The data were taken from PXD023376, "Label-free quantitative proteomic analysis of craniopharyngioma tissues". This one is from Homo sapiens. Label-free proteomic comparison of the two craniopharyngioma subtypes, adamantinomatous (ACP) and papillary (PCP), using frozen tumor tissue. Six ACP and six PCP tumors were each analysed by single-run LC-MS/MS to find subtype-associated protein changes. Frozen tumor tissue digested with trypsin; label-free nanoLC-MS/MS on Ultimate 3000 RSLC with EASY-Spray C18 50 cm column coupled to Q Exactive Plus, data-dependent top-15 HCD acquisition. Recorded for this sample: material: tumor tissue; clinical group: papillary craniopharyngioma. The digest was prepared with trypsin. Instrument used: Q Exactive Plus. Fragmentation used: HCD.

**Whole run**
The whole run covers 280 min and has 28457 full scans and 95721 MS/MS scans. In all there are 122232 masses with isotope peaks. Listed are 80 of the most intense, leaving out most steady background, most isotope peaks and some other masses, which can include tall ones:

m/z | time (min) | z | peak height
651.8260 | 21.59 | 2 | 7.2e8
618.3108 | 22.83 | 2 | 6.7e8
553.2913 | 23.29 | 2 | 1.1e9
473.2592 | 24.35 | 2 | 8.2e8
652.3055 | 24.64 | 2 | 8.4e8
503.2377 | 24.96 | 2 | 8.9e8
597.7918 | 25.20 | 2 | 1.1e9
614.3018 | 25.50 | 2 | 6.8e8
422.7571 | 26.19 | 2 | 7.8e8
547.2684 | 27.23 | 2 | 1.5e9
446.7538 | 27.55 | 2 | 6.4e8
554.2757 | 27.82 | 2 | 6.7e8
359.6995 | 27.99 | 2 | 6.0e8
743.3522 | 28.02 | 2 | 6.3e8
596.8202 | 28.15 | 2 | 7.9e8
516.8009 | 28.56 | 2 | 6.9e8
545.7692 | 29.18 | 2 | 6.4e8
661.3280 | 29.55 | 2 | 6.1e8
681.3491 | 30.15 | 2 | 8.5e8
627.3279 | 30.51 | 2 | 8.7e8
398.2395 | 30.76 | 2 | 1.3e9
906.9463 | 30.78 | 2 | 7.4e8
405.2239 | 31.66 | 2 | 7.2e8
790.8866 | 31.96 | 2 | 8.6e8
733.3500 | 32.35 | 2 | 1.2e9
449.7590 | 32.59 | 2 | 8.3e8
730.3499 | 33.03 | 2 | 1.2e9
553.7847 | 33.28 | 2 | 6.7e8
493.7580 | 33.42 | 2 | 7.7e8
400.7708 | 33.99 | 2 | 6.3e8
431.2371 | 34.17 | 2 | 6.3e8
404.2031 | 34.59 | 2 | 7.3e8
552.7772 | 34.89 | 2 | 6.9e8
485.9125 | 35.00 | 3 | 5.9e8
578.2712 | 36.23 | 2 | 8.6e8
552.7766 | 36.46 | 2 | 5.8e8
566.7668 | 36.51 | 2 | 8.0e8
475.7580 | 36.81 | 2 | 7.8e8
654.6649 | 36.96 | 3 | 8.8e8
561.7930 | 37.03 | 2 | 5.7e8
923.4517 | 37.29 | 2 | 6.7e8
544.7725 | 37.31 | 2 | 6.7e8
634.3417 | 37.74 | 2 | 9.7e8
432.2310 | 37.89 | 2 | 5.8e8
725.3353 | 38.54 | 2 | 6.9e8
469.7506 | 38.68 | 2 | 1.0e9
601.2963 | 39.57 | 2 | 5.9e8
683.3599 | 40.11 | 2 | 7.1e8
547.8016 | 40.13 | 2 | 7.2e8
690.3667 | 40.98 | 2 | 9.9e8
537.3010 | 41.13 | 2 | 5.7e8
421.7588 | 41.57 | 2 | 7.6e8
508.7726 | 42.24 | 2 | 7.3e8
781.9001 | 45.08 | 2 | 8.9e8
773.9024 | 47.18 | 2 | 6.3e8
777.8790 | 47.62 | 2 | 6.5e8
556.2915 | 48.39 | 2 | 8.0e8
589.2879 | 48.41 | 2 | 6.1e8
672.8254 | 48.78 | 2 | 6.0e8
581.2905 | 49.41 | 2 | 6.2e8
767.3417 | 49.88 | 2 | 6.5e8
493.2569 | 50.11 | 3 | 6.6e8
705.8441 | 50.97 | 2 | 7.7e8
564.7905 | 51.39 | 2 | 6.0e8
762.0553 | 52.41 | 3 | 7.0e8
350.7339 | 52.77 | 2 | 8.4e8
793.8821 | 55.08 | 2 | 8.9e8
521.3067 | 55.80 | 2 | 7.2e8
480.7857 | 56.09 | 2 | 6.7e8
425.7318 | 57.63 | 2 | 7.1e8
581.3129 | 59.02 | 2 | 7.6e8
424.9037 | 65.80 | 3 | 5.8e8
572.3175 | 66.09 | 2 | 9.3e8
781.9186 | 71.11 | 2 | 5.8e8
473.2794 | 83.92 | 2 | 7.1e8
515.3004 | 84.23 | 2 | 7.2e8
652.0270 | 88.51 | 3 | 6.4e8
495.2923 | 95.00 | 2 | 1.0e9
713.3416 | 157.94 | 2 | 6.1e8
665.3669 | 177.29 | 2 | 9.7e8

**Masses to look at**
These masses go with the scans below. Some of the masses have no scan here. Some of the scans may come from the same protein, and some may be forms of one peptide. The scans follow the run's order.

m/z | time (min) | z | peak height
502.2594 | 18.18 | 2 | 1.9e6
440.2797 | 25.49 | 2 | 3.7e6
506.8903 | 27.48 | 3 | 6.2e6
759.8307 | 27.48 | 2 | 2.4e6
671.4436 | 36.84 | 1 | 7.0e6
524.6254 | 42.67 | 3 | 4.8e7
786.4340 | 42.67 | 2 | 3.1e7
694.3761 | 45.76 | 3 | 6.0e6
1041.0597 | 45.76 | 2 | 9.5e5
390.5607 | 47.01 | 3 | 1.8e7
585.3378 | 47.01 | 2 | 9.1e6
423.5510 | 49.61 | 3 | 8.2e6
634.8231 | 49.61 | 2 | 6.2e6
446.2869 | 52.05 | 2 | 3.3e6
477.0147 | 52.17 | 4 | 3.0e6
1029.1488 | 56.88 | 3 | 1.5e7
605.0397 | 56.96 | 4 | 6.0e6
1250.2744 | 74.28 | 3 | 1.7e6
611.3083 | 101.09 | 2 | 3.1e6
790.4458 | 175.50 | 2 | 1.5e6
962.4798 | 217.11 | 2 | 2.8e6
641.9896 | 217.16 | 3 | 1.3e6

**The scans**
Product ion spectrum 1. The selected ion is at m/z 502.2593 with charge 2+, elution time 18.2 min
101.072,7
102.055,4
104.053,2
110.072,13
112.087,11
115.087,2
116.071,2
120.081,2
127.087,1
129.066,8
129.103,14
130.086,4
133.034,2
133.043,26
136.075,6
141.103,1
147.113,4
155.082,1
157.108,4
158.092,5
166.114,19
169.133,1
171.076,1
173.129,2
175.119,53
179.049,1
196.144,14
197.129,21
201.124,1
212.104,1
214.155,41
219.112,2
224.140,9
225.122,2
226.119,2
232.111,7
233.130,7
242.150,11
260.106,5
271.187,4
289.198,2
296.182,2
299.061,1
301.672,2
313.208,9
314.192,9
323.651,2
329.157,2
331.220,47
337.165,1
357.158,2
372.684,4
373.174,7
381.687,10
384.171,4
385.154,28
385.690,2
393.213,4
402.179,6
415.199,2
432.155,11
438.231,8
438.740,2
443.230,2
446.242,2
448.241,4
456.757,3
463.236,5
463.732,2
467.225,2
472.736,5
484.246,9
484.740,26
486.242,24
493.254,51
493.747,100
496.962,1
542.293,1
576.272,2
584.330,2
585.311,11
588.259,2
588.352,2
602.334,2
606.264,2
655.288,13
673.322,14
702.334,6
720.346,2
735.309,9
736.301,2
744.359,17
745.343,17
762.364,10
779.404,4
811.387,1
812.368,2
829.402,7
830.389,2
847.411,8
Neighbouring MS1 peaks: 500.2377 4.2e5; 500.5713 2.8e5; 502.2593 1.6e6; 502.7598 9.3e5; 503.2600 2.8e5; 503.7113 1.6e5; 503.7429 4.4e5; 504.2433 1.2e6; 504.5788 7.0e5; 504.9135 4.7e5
Annotated peaks: 175.12 -> y1, 331.22 -> y2, 446.24 -> y3, 602.33 -> y5, 301.67 -> y5^2, 762.36 -> y6, 381.69 -> y6^2, 438.23 -> y7^2, 242.15 -> b2, 402.18 -> b3, 829.40 -> b7, 415.20 -> b7^2, 157.11 -> y1-H2O, 158.09 -> y1-NH3, 313.21 -> y2-H2O, 314.19 -> y2-NH3, 486.24 -> y4-NH3, 584.33 -> y5-H2O, 585.31 -> y5-NH3, 744.36 -> y6-H2O, 745.34 -> y6-NH3, 372.68 -> y6-H2O^2, 373.17 -> y6-NH3^2, 224.14 -> b2-H2O, 225.12 -> b2-NH3, 384.17 -> b3-H2O, 385.15 -> b3-NH3, 655.29 -> b6-H2O, 811.39 -> b7-H2O, 812.37 -> b7-NH3, 101.07 -> a1, 214.16 -> a2, 493.25 -> prec-H2O^2, 493.75 -> prec-NH3^2, 232.11 -> int(C(cam)V-CO), 260.11 -> int(C(cam)V), 329.16 -> int(GDR), 432.16 -> int(C(cam)VGD), 112.09 -> immonium R-NH3, 133.04 -> immonium C(cam)
Peptide call: QIC(cam)VGDRR
Chance of being right: 99%

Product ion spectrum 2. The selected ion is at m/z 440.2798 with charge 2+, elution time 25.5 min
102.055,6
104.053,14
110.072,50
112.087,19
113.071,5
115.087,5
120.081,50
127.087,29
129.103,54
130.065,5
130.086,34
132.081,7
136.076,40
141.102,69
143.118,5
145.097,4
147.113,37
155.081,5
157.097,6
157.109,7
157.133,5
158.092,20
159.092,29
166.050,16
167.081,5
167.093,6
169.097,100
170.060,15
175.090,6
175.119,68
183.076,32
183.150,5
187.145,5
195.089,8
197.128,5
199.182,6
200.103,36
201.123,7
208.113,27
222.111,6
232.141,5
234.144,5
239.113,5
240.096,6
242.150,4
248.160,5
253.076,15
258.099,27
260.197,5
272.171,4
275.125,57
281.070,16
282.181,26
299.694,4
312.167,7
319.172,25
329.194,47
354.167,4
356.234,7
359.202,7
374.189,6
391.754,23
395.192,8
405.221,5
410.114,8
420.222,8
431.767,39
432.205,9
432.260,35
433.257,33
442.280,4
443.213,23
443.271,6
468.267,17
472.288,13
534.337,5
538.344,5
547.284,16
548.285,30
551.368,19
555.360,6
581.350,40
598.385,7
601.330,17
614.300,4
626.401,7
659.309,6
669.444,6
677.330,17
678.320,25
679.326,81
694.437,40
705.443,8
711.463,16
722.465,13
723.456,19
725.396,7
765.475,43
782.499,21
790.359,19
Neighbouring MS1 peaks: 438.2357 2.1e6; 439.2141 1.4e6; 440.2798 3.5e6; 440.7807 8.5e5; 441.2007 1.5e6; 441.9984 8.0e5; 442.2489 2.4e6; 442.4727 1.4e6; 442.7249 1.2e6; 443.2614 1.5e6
Annotated peaks: 175.12 -> y1, 232.14 -> y2, 329.19 -> y3, 598.39 -> y5, 299.69 -> y5^2, 711.46 -> y6, 356.23 -> y6^2, 782.50 -> y7, 391.75 -> y7^2, 169.10 -> b2, 282.18 -> b3, 551.37 -> b5, 705.44 -> b7, 157.11 -> y1-H2O, 158.09 -> y1-NH3, 312.17 -> y3-NH3, 468.27 -> y4-NH3, 581.35 -> y5-NH3, 694.44 -> y6-NH3, 765.48 -> y7-NH3, 534.34 -> b5-NH3, 141.10 -> a2, 431.77 -> prec-NH3^2, 112.09 -> immonium R-NH3
Peptide call: PAILRPGR
Chance of being right: 65%
Could also be: PALIRPGR - 15%; PALLRPGR - 15%
Leucine and isoleucine cannot be told apart here.

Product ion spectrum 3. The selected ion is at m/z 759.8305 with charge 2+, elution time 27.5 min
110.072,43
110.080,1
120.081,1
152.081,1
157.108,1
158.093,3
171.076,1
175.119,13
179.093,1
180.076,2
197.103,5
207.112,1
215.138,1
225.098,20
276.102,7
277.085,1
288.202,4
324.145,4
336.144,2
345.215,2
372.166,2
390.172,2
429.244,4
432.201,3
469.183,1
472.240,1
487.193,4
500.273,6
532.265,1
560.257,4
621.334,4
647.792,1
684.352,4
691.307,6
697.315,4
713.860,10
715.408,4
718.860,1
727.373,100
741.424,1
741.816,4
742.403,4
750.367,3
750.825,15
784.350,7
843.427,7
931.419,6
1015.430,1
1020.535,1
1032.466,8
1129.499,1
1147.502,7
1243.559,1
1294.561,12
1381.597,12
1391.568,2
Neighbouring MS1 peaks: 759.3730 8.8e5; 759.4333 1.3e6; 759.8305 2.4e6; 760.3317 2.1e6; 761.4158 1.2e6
Annotated peaks: 276.10 -> y2, 432.20 -> y3, 560.26 -> y4, 697.32 -> y5, 784.35 -> y6, 931.42 -> y7, 1032.47 -> y8, 1147.50 -> y9, 1294.56 -> y10, 647.79 -> y10^2, 1381.60 -> y11, 691.31 -> y11^2, 225.10 -> b2, 372.17 -> b3, 487.19 -> b4, 1243.56 -> b10, 1015.43 -> y8-NH3, 469.18 -> b4-H2O, 197.10 -> a2, 750.83 -> prec-H2O^2, 110.07 -> immonium H, 120.08 -> immonium F
Peptide call: HSFDTFSHQRPC(cam)
Chance of being right: 99%

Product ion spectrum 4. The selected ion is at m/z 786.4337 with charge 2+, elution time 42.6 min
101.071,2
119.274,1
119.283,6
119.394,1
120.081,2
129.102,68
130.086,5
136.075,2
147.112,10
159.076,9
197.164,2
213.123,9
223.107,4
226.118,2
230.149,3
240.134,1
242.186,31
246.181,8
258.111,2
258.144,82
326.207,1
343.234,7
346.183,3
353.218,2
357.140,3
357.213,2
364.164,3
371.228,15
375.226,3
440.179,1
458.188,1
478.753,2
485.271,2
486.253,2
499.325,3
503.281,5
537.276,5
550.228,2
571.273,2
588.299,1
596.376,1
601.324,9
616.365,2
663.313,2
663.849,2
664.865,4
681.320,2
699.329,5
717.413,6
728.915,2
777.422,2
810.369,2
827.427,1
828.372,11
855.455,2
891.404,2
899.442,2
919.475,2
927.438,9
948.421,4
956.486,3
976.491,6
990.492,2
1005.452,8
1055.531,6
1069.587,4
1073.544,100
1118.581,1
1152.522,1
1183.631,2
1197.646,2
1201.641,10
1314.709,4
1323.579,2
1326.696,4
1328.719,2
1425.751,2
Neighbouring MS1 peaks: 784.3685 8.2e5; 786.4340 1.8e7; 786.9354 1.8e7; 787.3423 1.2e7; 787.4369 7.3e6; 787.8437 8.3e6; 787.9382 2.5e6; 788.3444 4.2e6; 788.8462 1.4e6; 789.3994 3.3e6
Annotated peaks: 147.11 -> y1, 246.18 -> y2, 375.23 -> y3, 503.28 -> y4, 616.37 -> y5, 717.41 -> y6, 919.48 -> y8, 976.49 -> y9, 1073.54 -> y10, 537.28 -> y10^2, 1201.64 -> y11, 601.32 -> y11^2, 159.08 -> b2, 258.14 -> b3, 371.23 -> b4, 499.33 -> b5, 596.38 -> b6, 855.46 -> b9, 478.75 -> b10^2, 1069.59 -> b11, 1197.65 -> b12, 1326.70 -> b13, 663.85 -> b13^2, 1425.75 -> b14, 129.10 -> y1-H2O, 130.09 -> y1-NH3, 357.21 -> y3-H2O, 485.27 -> y4-H2O, 486.25 -> y4-NH3, 1055.53 -> y10-H2O, 1183.63 -> y11-H2O, 240.13 -> b3-H2O, 353.22 -> b4-H2O, 230.15 -> a3, 343.23 -> a4, 777.42 -> prec-H2O^2, 242.19 -> int(LK), 357.14 -> int(PGSD), 458.19 -> int(PGSDT), 571.27 -> int(PGSDTL), 101.07 -> immonium Q
Peptide call: TGVLKPGSDTLQEVK
Chance of being right: 99%

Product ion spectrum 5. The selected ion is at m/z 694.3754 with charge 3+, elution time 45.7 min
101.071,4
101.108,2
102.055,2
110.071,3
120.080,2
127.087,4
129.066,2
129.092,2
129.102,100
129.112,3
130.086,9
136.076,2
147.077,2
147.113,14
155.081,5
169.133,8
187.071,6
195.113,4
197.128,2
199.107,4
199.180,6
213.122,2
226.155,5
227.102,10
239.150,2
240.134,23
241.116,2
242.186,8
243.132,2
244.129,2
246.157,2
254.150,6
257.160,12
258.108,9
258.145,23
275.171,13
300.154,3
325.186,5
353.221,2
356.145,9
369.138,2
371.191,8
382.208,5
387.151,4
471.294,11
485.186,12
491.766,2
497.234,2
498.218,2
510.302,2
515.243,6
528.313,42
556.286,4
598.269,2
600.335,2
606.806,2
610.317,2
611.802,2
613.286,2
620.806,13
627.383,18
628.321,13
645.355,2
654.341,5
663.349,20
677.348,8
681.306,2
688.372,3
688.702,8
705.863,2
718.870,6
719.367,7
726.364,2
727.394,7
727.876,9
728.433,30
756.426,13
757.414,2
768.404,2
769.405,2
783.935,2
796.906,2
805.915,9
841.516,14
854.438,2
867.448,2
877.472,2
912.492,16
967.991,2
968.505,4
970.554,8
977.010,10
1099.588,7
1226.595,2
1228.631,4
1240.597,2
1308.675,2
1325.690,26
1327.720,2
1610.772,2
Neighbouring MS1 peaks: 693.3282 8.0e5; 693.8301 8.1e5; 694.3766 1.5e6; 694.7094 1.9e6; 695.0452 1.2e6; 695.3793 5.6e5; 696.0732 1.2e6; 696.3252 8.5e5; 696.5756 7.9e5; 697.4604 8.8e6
Annotated peaks: 147.11 -> y1, 275.17 -> y2, 471.29 -> y4, 528.31 -> y5, 627.38 -> y6, 728.43 -> y7, 841.52 -> y8, 970.55 -> y9, 1099.59 -> y10, 1228.63 -> y11, 1325.69 -> y12, 663.35 -> y12^2, 727.39 -> y13^2, 783.94 -> y14^2, 912.49 -> y17^2, 977.01 -> y18^2, 258.15 -> b2, 515.24 -> b5, 628.32 -> b6, 756.43 -> b7, 491.77 -> b9^2, 556.29 -> b10^2, 1240.60 -> b11, 620.81 -> b11^2, 677.35 -> b12^2, 727.88 -> b13^2, 805.92 -> b15^2, 854.44 -> b16^2, 967.99 -> b18^2, 129.10 -> y1-H2O, 130.09 -> y1-NH3, 257.16 -> y2-H2O, 1308.68 -> y12-NH3, 654.34 -> y12-H2O^2, 968.51 -> y18-NH3^2, 240.13 -> b2-H2O, 241.12 -> b2-NH3, 497.23 -> b5-H2O, 498.22 -> b5-NH3, 610.32 -> b6-H2O, 611.80 -> b11-H2O^2, 718.87 -> b13-H2O^2, 719.37 -> b13-NH3^2, 768.40 -> b14-H2O^2, 796.91 -> b15-H2O^2, 101.11 -> a1, 600.34 -> a6, 688.37 -> prec-H2O^3, 688.70 -> prec-NH3^3, 127.09 -> int(GP-CO), 129.07 -> int(AG), 155.08 -> int(GP), 169.13 -> int(PV-CO), 187.07 -> int(GE), 197.13 -> int(PV), 199.11 -> int(PE-CO), 226.16 -> int(KP), 227.10 -> int(PE), 242.19 -> int(LK), 243.13 -> int(EL), 254.15 -> int(VGP), 258.11 -> int(EAG), 300.15 -> int(GEL), 325.19 -> int(PVQ), 353.22 -> int(VGPV), 356.15 -> int(PEE), 371.19 -> int(AGEL), 382.21 -> int(GPVQ), 387.15 -> int(EAGE), 485.19 -> int(PEEE), 598.27 -> int(PEEEI), 101.07 -> immonium Q, 102.06 -> immonium E
Peptide call: KEAGELKPEEEITVGPVQK
Chance of being right: 99%

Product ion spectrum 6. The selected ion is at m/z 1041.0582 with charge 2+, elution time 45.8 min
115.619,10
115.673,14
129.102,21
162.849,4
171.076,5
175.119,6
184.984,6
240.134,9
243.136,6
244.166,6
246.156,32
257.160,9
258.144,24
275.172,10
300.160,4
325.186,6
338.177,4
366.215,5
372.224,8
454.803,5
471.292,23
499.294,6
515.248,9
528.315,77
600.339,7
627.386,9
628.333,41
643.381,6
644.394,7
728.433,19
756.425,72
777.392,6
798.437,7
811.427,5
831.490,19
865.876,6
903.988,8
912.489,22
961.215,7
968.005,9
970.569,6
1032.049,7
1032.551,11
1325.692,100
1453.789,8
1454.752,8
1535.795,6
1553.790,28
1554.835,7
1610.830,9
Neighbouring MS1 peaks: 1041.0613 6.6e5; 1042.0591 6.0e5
Same neutral mass as scan 5, at another charge and at about the same time. Recurring here: that scan's y2, y4, y5, y6, y7, y9, y12 and y17^2.
Annotated peaks: 275.17 -> y2, 471.29 -> y4, 528.32 -> y5, 627.39 -> y6, 728.43 -> y7, 970.57 -> y9, 1325.69 -> y12, 1453.79 -> y13, 912.49 -> y17^2, 258.14 -> b2, 515.25 -> b5, 628.33 -> b6, 756.43 -> b7, 1454.75 -> b13, 1553.79 -> b14, 1610.83 -> b15, 903.99 -> b17^2, 968.01 -> b18^2, 129.10 -> y1-H2O, 257.16 -> y2-H2O, 240.13 -> b2-H2O, 1535.80 -> b14-H2O, 600.34 -> a6, 1032.05 -> prec-H2O^2, 1032.55 -> prec-NH3^2, 243.14 -> int(EL), 325.19 -> int(PVQ)
Peptide call: KEAGELKPEEEITVGPVQK
Chance of being right: 99%

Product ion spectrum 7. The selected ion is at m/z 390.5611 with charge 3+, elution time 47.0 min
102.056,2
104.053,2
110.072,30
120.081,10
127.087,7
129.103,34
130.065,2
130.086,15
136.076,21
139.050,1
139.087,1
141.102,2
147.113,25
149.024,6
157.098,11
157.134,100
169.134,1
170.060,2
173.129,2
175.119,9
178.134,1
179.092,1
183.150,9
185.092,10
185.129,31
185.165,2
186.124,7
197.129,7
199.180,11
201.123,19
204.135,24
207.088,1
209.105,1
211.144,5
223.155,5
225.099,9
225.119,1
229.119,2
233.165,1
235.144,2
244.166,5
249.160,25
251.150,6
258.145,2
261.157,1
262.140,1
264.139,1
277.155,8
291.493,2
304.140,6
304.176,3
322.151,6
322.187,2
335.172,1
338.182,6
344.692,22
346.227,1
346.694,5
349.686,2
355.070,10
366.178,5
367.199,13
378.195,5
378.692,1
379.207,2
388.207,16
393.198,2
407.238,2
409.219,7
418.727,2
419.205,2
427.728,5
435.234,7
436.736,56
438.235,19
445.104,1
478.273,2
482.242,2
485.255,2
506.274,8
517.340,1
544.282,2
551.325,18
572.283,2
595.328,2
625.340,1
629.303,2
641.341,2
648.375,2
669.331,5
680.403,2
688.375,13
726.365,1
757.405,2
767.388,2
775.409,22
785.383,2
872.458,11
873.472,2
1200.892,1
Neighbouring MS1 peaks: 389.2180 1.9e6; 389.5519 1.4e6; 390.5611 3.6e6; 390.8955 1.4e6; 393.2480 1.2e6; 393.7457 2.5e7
Annotated peaks: 147.11 -> y1, 204.14 -> y2, 367.20 -> y3, 438.24 -> y4, 551.33 -> y5, 688.38 -> y6, 344.69 -> y6^2, 775.41 -> y7, 388.21 -> y7^2, 872.46 -> y8, 436.74 -> y8^2, 291.49 -> y8^3, 185.13 -> b2, 129.10 -> y1-H2O, 130.09 -> y1-NH3, 186.12 -> y2-H2O, 757.41 -> y7-H2O, 379.21 -> y7-H2O^2, 427.73 -> y8-H2O^2, 157.13 -> a2, 157.10 -> int(PS-CO), 183.15 -> int(IP-CO), 185.09 -> int(PS), 207.09 -> int(SH-H2O), 211.14 -> int(IP), 223.16 -> int(HL-CO), 225.10 -> int(SH), 251.15 -> int(HL), 304.14 -> int(PSH-H2O), 322.15 -> int(PSH), 322.19 -> int(HLA), 338.18 -> int(SHL), 409.22 -> int(SHLA), 435.23 -> int(IPSH), 485.26 -> int(HLAY), 506.27 -> int(PSHLA), 669.33 -> int(PSHLAY), 110.07 -> immonium H, 136.08 -> immonium Y
Peptide call: AIIPSHLAYGK
Chance of being right: 99%

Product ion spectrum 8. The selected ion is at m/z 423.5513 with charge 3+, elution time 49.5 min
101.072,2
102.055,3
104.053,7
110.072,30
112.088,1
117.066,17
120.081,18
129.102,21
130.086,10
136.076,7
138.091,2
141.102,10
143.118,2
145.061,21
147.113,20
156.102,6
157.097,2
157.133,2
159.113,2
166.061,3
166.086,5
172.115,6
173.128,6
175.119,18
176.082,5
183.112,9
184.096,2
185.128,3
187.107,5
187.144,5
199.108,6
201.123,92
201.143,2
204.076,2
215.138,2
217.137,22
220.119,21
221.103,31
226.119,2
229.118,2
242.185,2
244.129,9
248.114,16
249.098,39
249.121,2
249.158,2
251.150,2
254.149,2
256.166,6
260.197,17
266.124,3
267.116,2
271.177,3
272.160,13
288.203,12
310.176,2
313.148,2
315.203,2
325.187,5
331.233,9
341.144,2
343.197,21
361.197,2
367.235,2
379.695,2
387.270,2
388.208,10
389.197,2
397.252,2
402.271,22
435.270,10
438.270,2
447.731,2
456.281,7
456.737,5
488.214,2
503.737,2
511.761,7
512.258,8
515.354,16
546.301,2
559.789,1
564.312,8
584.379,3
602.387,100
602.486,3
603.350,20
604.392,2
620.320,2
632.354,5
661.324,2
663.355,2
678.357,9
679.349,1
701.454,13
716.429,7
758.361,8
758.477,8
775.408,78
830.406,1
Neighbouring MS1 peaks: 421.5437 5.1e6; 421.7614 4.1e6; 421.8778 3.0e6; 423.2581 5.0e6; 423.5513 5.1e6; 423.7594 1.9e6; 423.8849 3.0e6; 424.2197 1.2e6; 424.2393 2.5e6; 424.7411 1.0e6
Annotated peaks: 175.12 -> y1, 288.20 -> y2, 435.27 -> y3, 564.31 -> y4, 678.36 -> y5, 775.41 -> y6, 388.21 -> y6^2, 456.74 -> y7^2, 229.12 -> b2, 271.18 -> y2-NH3, 546.30 -> y4-H2O, 661.32 -> y5-NH3, 379.70 -> y6-NH3^2, 447.73 -> y7-H2O^2, 511.76 -> y8-H2O^2, 512.26 -> y8-NH3^2, 201.12 -> a2, 341.14 -> int(PNE), 488.21 -> int(PNEF), 101.07 -> immonium Q, 102.06 -> immonium E, 110.07 -> immonium H, 112.09 -> immonium R-NH3, 120.08 -> immonium F
Peptide call: DLQHPNEFIR
Chance of being right: 99%

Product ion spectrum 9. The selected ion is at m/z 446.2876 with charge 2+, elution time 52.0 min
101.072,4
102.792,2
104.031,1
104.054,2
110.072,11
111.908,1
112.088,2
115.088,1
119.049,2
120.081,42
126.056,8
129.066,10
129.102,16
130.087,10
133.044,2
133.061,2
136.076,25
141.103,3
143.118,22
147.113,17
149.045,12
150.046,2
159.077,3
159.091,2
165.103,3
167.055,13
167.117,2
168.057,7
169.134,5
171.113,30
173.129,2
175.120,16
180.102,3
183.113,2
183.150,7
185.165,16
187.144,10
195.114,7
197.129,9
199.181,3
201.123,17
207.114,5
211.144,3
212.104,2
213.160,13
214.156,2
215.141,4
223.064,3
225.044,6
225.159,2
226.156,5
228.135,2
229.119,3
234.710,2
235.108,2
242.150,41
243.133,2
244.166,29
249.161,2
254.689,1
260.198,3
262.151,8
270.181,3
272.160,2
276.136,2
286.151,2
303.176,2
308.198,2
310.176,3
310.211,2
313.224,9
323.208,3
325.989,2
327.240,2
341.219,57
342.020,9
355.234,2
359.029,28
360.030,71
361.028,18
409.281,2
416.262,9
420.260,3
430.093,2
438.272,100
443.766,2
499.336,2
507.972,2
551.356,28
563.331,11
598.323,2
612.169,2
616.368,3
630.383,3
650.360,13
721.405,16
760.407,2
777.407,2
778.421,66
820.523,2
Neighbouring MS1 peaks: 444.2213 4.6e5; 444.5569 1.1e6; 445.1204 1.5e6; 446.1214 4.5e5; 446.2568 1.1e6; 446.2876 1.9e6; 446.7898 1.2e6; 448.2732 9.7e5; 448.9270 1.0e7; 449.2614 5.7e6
Annotated peaks: 147.11 -> y1, 244.17 -> y2, 438.27 -> y4, 820.52 -> y8, 129.07 -> b2, 242.15 -> b3, 341.22 -> b4, 551.36 -> b6, 129.10 -> y1-H2O, 130.09 -> y1-NH3, 226.16 -> y2-H2O, 420.26 -> y4-H2O, 323.21 -> b4-H2O, 101.07 -> a2, 214.16 -> a3, 313.22 -> a4, 270.18 -> int(GLV), 308.20 -> int(LPP), 310.21 -> int(VLP)
Peptide call: AGLVLPPPK
Chance of being right: 99%
Probably co-isolated: IGASFLQR, charge 2, m/z 446.26; its peaks: 171.11 -> b2, 175.12 -> y1, 303.18 -> y2, 416.26 -> y3, 563.33 -> y4, 650.36 -> y5, 721.41 -> y6, 778.42 -> y7

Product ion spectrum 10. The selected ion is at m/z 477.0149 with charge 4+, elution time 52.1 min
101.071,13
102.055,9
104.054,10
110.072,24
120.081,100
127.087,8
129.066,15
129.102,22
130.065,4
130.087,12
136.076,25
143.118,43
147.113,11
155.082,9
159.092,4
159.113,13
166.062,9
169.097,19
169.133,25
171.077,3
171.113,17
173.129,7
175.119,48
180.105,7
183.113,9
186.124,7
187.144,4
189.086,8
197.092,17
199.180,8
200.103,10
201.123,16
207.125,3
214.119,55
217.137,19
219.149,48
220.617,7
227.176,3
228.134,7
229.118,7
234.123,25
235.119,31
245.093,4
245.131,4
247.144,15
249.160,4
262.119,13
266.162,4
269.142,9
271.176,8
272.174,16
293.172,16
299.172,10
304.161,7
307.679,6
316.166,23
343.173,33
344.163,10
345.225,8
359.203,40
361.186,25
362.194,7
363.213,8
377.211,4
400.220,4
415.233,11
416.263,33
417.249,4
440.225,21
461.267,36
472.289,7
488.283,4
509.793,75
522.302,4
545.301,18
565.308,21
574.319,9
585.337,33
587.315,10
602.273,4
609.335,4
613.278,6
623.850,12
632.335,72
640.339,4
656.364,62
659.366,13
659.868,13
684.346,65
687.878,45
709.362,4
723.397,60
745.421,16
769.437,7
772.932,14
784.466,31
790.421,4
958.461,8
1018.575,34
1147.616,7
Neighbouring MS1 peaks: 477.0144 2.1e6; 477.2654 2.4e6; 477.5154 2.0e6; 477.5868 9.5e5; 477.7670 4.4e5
Annotated peaks: 175.12 -> y1, 304.16 -> y2, 417.25 -> y3, 488.28 -> y4, 585.34 -> y5, 293.17 -> y5^2, 784.47 -> y7, 461.27 -> y8^2, 1018.58 -> y9, 509.79 -> y9^2, 1147.62 -> y10, 574.32 -> y10^2, 623.85 -> y11^2, 659.37 -> y12^2, 687.88 -> y13^2, 723.40 -> y14^2, 772.93 -> y15^2, 214.12 -> b2, 361.19 -> b3, 400.22 -> y3-NH3, 565.31 -> y10-H2O^2, 197.09 -> b2-NH3, 343.17 -> b3-H2O, 344.16 -> b3-NH3, 186.12 -> a2, 101.07 -> int(AG-CO), 129.07 -> int(AG), 143.12 -> int(VA-CO), 169.10 -> int(AP), 171.11 -> int(VA), 200.10 -> int(AGA), 201.12 -> int(VE-CO), 207.13 -> int(PH-CO), 219.15 -> int(FV-CO), 228.13 -> int(VAG), 229.12 -> int(VE), 234.12 -> int(NF-CO), 235.12 -> int(PH), 247.14 -> int(FV), 262.12 -> int(NF), 266.16 -> int(HK), 299.17 -> int(VAGA), 363.21 -> int(PHK), 102.06 -> immonium E, 110.07 -> immonium H, 120.08 -> immonium F, 659.87 -> y12^2 13C
Peptide call: VNFVAGAVEPHKAPALER
Chance of being right: 99%
Probably co-isolated: REGPPFISEAAVR, charge 3, m/z 476.92; its peaks: 345.23 -> y3, 416.26 -> y4, 440.23 -> b4, 545.30 -> y5, 632.34 -> y6, 684.35 -> b6, 745.42 -> y7

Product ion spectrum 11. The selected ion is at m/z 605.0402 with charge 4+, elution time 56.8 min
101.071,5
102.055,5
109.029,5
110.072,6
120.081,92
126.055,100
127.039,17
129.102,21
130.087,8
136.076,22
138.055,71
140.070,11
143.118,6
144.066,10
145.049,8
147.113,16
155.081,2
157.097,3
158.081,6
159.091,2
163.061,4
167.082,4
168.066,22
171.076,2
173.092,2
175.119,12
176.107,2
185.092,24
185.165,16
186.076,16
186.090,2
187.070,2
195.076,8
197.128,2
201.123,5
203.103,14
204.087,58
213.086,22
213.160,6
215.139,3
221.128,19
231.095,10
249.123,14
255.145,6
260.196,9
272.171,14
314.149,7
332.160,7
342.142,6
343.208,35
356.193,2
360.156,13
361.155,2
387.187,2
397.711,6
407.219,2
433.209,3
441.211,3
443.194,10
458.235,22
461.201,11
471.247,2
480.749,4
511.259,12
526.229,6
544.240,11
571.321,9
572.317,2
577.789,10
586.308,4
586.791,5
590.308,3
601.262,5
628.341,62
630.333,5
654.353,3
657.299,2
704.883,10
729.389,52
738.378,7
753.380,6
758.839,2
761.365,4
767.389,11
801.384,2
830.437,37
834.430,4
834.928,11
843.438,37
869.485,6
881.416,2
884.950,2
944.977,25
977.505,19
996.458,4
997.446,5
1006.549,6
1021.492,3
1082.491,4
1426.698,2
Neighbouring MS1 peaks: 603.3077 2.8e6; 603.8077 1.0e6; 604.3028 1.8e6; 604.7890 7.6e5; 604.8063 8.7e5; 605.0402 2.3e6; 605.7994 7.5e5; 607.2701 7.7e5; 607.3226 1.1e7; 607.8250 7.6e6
Annotated peaks: 147.11 -> y1, 260.20 -> y2, 869.49 -> y7, 1006.55 -> y8, 654.35 -> y11^2, 704.88 -> y12^2, 657.30 -> b11^2, 129.10 -> y1-H2O, 130.09 -> y1-NH3, 753.38 -> y13-NH3^2, 361.16 -> b3-H2O, 526.23 -> b9-H2O^2, 138.06 -> ox HexNAc fragment, 144.07 -> ox HexNAc fragment, 168.07 -> ox HexNAc-2H2O, 186.08 -> ox HexNAc-H2O, 204.09 -> ox HexNAc, 843.44 -> Y0^2, 944.98 -> Y1^2, 360.16 -> int(DIM), 110.07 -> immonium H, 136.08 -> immonium Y
Peptide call: YN(HexNAc2Hex2)TSTLHHDIMLLK with an M+1 precursor
Chance of being right: 90%

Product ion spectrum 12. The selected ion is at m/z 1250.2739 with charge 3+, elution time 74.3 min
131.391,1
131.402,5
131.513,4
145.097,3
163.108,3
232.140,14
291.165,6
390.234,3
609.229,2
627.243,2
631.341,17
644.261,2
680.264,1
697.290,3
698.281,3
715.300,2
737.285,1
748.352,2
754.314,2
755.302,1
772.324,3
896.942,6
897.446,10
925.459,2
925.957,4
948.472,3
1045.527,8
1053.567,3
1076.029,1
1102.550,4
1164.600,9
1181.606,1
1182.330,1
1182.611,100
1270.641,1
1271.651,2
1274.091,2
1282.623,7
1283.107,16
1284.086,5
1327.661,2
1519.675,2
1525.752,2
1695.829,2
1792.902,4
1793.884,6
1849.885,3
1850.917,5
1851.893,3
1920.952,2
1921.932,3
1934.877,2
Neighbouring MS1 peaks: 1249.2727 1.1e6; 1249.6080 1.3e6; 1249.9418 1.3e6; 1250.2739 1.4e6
Annotated peaks: no ion series assigned
Peptide call: no peptide assigned

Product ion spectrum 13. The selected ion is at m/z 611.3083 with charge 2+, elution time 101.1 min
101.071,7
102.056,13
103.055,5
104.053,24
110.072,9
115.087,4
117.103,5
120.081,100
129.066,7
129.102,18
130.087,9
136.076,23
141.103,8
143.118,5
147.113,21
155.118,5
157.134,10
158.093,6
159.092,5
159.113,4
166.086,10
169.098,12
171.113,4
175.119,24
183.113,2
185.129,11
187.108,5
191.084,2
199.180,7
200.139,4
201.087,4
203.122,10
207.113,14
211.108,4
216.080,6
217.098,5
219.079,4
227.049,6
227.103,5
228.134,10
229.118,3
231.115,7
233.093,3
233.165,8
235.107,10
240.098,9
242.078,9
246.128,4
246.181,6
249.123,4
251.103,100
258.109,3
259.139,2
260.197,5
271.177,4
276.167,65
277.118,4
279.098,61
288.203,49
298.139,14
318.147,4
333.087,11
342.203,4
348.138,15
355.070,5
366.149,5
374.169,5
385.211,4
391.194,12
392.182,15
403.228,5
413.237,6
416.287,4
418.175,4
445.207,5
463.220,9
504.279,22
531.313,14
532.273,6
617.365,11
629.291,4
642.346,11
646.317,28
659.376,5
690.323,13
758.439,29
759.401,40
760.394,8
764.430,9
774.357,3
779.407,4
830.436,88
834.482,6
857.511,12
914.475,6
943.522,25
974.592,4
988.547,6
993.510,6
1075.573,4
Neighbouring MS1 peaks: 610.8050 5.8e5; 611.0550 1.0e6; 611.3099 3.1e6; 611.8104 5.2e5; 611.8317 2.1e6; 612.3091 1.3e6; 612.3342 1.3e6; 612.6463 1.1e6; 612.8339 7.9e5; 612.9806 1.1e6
Annotated peaks: 175.12 -> y1, 288.20 -> y2, 403.23 -> y3, 532.27 -> y4, 646.32 -> y5, 759.40 -> y6, 830.44 -> y7, 943.52 -> y8, 279.10 -> b2, 392.18 -> b3, 463.22 -> b4, 158.09 -> y1-NH3, 271.18 -> y2-NH3, 629.29 -> y5-NH3, 374.17 -> b3-H2O, 445.21 -> b4-H2O, 251.10 -> a2, 102.06 -> immonium E, 136.08 -> immonium Y
Peptide call: DYIALNEDLR
Chance of being right: 95%

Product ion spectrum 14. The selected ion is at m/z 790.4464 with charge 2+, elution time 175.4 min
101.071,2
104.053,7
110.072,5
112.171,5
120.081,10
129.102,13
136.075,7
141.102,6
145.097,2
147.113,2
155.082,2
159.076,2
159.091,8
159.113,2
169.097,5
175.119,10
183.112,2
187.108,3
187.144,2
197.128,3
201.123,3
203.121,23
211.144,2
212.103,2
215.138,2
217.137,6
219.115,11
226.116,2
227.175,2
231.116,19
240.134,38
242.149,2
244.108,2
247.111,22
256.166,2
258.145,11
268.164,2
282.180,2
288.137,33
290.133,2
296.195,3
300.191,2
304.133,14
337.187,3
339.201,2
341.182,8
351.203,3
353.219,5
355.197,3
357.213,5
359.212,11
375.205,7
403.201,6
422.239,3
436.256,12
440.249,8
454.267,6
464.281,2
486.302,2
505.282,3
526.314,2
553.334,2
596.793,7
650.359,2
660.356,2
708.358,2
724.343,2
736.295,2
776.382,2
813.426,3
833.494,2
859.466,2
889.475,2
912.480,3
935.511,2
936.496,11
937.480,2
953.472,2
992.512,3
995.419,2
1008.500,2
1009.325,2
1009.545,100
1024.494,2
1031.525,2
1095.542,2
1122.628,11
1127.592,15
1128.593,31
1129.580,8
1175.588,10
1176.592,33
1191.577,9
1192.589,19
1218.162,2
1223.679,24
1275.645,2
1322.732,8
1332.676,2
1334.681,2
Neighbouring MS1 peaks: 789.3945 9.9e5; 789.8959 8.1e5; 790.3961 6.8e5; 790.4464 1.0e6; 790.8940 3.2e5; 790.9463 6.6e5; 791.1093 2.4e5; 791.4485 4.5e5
Annotated peaks: 175.12 -> y1, 650.36 -> y5, 813.43 -> y6, 1009.55 -> y8, 505.28 -> y8^2, 1122.63 -> y9, 1223.68 -> y10, 1322.73 -> y11, 159.08 -> b2, 258.15 -> b3, 357.21 -> b4, 992.51 -> y8-NH3, 240.13 -> b3-H2O, 339.20 -> b4-H2O, 440.25 -> b5-H2O, 553.33 -> b6-H2O, 282.18 -> int(VVT-H2O), 300.19 -> int(VVT), 375.21 -> int(LNF), 120.08 -> immonium F, 136.08 -> immonium Y
Peptide call: ASVVTLPVYLNFTR
Chance of being right: 99%
Probably co-isolated: M(ox)VGVPAALDMMLTGR, charge 2, m/z 789.39; its peaks: 247.11 -> b2, 304.13 -> b3, 403.20 -> b4, 708.36 -> y6, 1175.59 -> y11

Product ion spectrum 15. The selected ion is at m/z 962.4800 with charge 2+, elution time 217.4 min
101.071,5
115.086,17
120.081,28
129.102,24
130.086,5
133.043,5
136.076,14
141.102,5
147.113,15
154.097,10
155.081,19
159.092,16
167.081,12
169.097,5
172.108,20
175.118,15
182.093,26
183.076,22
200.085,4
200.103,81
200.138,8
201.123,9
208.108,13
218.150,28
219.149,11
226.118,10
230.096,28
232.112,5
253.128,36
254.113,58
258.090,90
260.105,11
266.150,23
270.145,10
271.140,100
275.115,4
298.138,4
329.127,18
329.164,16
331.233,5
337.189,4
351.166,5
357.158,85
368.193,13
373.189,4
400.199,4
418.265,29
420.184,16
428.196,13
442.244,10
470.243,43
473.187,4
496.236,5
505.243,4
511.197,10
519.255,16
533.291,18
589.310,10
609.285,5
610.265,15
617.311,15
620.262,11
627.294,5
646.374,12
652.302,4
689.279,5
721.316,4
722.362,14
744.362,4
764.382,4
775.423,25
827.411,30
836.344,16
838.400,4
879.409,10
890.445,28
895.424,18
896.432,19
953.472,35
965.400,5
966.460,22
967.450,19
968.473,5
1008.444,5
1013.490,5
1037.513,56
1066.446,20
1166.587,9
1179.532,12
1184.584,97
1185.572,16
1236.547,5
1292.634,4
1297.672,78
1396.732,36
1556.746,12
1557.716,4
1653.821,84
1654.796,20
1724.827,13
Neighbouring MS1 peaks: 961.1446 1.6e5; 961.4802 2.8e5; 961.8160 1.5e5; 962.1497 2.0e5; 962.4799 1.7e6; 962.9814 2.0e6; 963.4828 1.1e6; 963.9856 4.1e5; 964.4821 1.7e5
Annotated peaks: 147.11 -> y1, 218.15 -> y2, 331.23 -> y3, 418.27 -> y4, 533.29 -> y5, 646.37 -> y6, 775.42 -> y7, 890.45 -> y8, 1037.51 -> y9, 519.26 -> y9^2, 1184.58 -> y10, 1297.67 -> y11, 1396.73 -> y12, 1556.75 -> y13, 1653.82 -> y14, 827.41 -> y14^2, 200.10 -> b2, 271.14 -> b3, 368.19 -> b4, 627.29 -> b6, 129.10 -> y1-H2O, 130.09 -> y1-NH3, 200.14 -> y2-H2O, 201.12 -> y2-NH3, 1166.59 -> y10-H2O, 182.09 -> b2-H2O, 183.08 -> b2-NH3, 253.13 -> b3-H2O, 254.11 -> b3-NH3, 351.17 -> b4-NH3, 511.20 -> b5-NH3, 609.29 -> b6-H2O, 610.27 -> b6-NH3, 722.36 -> b7-H2O, 101.07 -> a1, 172.11 -> a2, 953.47 -> prec-H2O^2, 141.10 -> int(AP-CO), 169.10 -> int(AP), 230.10 -> int(PC(cam)-CO), 232.11 -> int(C(cam)V-CO), 258.09 -> int(PC(cam)), 260.11 -> int(C(cam)V), 329.13 -> int(APC(cam)), 357.16 -> int(PC(cam)V), 373.19 -> int(C(cam)VL), 428.20 -> int(APC(cam)V), 470.24 -> int(PC(cam)VL), 473.19 -> int(DELD), 617.31 -> int(PC(cam)VLF), 764.38 -> int(PC(cam)VLFF), 120.08 -> immonium F, 133.04 -> immonium C(cam)
Peptide call: QAAPC(cam)VLFFDELDSIAK
Chance of being right: 99%

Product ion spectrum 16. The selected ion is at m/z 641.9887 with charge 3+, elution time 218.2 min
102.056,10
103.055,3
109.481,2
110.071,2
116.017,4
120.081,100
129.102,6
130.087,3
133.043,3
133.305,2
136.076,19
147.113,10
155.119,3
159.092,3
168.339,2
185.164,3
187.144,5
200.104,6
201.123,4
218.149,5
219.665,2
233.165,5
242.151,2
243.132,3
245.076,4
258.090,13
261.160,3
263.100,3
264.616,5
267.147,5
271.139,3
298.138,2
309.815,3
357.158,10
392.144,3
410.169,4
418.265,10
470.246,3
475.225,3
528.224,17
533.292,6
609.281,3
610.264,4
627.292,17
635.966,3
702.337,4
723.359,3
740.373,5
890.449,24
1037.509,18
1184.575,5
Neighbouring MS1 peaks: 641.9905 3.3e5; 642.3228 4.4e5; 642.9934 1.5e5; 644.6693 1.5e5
The same neutral mass as scan 15, at another charge. The peaks in common include that scan's b6, y1, y2, y4, y5, y8, y9 and y10.
Annotated peaks: 147.11 -> y1, 218.15 -> y2, 418.27 -> y4, 533.29 -> y5, 267.15 -> y5^2, 890.45 -> y8, 1037.51 -> y9, 1184.58 -> y10, 200.10 -> b2, 271.14 -> b3, 528.22 -> b5, 627.29 -> b6, 740.37 -> b7, 129.10 -> y1-H2O, 130.09 -> y1-NH3, 201.12 -> y2-NH3, 609.28 -> b6-H2O, 610.26 -> b6-NH3, 723.36 -> b7-NH3, 233.17 -> int(LF-CO), 243.13 -> int(EL), 245.08 -> int(DE), 258.09 -> int(PC(cam)), 261.16 -> int(LF), 263.10 -> int(FD), 357.16 -> int(PC(cam)V), 392.14 -> int(FDE), 410.17 -> int(FFD), 102.06 -> immonium E, 120.08 -> immonium F, 133.04 -> immonium C(cam)
Peptide call: QAAPC(cam)VLFFDELDSIAK
Chance of being right: 99%

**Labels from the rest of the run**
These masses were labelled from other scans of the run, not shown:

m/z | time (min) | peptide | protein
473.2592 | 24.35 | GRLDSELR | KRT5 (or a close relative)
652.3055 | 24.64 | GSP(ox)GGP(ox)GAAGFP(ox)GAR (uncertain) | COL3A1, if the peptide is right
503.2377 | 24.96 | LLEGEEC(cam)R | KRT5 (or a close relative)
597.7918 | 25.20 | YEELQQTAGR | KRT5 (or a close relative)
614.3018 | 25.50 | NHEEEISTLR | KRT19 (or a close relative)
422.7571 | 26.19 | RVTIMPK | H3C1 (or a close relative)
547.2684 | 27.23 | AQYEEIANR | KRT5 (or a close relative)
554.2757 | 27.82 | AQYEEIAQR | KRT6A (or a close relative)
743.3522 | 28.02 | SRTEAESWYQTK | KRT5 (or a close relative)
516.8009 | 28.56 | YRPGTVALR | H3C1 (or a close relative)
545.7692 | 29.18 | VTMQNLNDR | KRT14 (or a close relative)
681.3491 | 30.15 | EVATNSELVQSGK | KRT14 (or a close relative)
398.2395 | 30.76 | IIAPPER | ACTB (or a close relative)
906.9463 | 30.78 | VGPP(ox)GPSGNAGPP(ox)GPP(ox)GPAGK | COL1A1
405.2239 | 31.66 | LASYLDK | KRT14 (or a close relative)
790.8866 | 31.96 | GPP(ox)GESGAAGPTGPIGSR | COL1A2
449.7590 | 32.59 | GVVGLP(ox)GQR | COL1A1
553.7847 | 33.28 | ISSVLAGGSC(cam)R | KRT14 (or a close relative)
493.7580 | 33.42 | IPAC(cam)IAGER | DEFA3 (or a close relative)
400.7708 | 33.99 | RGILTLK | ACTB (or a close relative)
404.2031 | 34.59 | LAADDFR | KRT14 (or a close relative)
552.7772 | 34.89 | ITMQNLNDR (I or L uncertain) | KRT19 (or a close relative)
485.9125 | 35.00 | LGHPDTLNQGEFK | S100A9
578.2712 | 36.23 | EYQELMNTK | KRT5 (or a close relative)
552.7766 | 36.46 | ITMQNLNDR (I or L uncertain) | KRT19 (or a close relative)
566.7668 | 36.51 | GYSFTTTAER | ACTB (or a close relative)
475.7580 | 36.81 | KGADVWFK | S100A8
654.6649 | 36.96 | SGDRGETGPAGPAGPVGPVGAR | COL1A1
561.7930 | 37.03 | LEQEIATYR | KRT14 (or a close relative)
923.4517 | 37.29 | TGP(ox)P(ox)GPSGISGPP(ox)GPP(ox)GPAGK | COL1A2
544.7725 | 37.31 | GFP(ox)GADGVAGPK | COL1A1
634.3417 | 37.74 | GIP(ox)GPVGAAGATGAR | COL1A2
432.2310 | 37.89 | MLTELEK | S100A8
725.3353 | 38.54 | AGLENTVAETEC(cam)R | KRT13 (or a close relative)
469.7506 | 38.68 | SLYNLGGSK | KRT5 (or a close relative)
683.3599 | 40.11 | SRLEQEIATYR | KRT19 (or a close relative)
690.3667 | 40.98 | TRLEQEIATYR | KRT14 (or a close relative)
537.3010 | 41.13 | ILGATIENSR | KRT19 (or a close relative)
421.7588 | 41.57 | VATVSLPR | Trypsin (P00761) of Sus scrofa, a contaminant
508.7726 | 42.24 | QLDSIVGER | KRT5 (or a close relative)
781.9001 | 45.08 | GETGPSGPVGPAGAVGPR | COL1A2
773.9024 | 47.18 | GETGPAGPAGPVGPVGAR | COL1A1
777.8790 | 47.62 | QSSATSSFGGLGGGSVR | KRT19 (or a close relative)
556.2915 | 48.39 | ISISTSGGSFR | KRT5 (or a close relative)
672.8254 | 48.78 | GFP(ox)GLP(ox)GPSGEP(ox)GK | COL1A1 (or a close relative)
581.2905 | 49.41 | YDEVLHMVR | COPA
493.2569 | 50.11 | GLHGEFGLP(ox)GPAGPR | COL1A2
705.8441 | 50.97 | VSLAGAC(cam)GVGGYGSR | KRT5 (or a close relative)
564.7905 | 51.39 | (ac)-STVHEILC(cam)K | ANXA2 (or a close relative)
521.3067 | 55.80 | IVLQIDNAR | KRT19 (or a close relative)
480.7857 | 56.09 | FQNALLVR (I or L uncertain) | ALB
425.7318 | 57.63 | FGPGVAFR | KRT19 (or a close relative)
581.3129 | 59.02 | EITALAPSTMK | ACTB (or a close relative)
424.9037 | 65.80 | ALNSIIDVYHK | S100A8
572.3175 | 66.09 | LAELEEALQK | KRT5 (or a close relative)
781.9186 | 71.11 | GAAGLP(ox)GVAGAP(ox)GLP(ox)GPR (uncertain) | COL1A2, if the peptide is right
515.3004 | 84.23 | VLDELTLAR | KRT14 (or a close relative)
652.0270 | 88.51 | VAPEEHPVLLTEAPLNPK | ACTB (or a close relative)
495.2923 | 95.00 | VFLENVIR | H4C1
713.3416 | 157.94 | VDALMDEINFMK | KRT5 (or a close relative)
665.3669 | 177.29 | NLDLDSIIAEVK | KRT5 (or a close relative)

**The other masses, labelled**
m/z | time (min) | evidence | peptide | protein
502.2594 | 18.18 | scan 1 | QIC(cam)VGDRR | CTSG
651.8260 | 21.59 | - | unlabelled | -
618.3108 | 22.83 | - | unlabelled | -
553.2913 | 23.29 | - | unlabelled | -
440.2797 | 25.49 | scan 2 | PAILRPGR (I or L uncertain) | VCP (or a close relative)
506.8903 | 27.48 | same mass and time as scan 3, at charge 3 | HSFDTFSHQRPC(cam) | ALDH3A2
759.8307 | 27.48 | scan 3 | HSFDTFSHQRPC(cam) | ALDH3A2
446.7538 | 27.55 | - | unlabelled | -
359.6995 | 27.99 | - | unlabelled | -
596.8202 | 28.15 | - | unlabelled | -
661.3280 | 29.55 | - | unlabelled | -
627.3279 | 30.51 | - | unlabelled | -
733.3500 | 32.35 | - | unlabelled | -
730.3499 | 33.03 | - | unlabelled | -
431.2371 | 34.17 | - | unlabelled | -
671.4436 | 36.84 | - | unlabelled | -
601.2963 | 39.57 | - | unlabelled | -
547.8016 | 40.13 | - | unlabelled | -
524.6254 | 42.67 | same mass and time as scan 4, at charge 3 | TGVLKPGSDTLQEVK | CMA1
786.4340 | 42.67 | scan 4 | TGVLKPGSDTLQEVK | CMA1
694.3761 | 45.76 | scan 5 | KEAGELKPEEEITVGPVQK | COPB1
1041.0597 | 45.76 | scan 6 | KEAGELKPEEEITVGPVQK | COPB1
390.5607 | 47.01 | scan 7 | AIIPSHLAYGK | FKBP11
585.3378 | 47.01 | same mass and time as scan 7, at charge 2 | AIIPSHLAYGK | FKBP11
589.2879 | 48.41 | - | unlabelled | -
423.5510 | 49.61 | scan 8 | DLQHPNEFIR | COPB1
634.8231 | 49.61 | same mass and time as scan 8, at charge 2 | DLQHPNEFIR | COPB1
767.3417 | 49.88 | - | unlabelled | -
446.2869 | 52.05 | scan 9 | AGLVLPPPK | TCIRG1
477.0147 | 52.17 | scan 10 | VNFVAGAVEPHKAPALER | TCIRG1
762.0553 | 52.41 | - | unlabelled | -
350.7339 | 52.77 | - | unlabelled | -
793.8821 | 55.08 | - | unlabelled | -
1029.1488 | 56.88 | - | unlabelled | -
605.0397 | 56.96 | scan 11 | YN(HexNAc2Hex2)TSTLHHDIMLLK with an M+1 precursor | CMA1
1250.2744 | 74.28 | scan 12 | unlabelled | -
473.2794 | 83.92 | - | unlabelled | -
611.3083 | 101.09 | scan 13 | DYIALNEDLR | HLA-B (or a close relative)
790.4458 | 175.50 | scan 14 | ASVVTLPVYLNFTR | DYNC1H1
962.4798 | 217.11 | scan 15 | QAAPC(cam)VLFFDELDSIAK | VCP
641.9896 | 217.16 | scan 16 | QAAPC(cam)VLFFDELDSIAK | VCP

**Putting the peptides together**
- Scans 2, 15 and 16: 2 peptides of Transitional endoplasmic reticulum ATPase (VCP, P55072). These scans cover residues 568-584 and 631-638 of its 806 residues. 1 of the peptides could also come from a close relative.
- Scans 4 and 11: 2 peptides of Chymase (CMA1, P23946). These scans cover residues 102-115 and 152-166 of its 247 residues.
- Scans 5, 6 and 8: 2 peptides of Coatomer subunit beta (COPB1, P53618). These scans cover residues 108-117 and 495-513 of its 953 residues.
- Scans 9 and 10: 2 peptides of V-type proton ATPase 116 kDa subunit a 3 (TCIRG1, Q13488). These scans cover residues 75-83 and 167-184 of its 830 residues.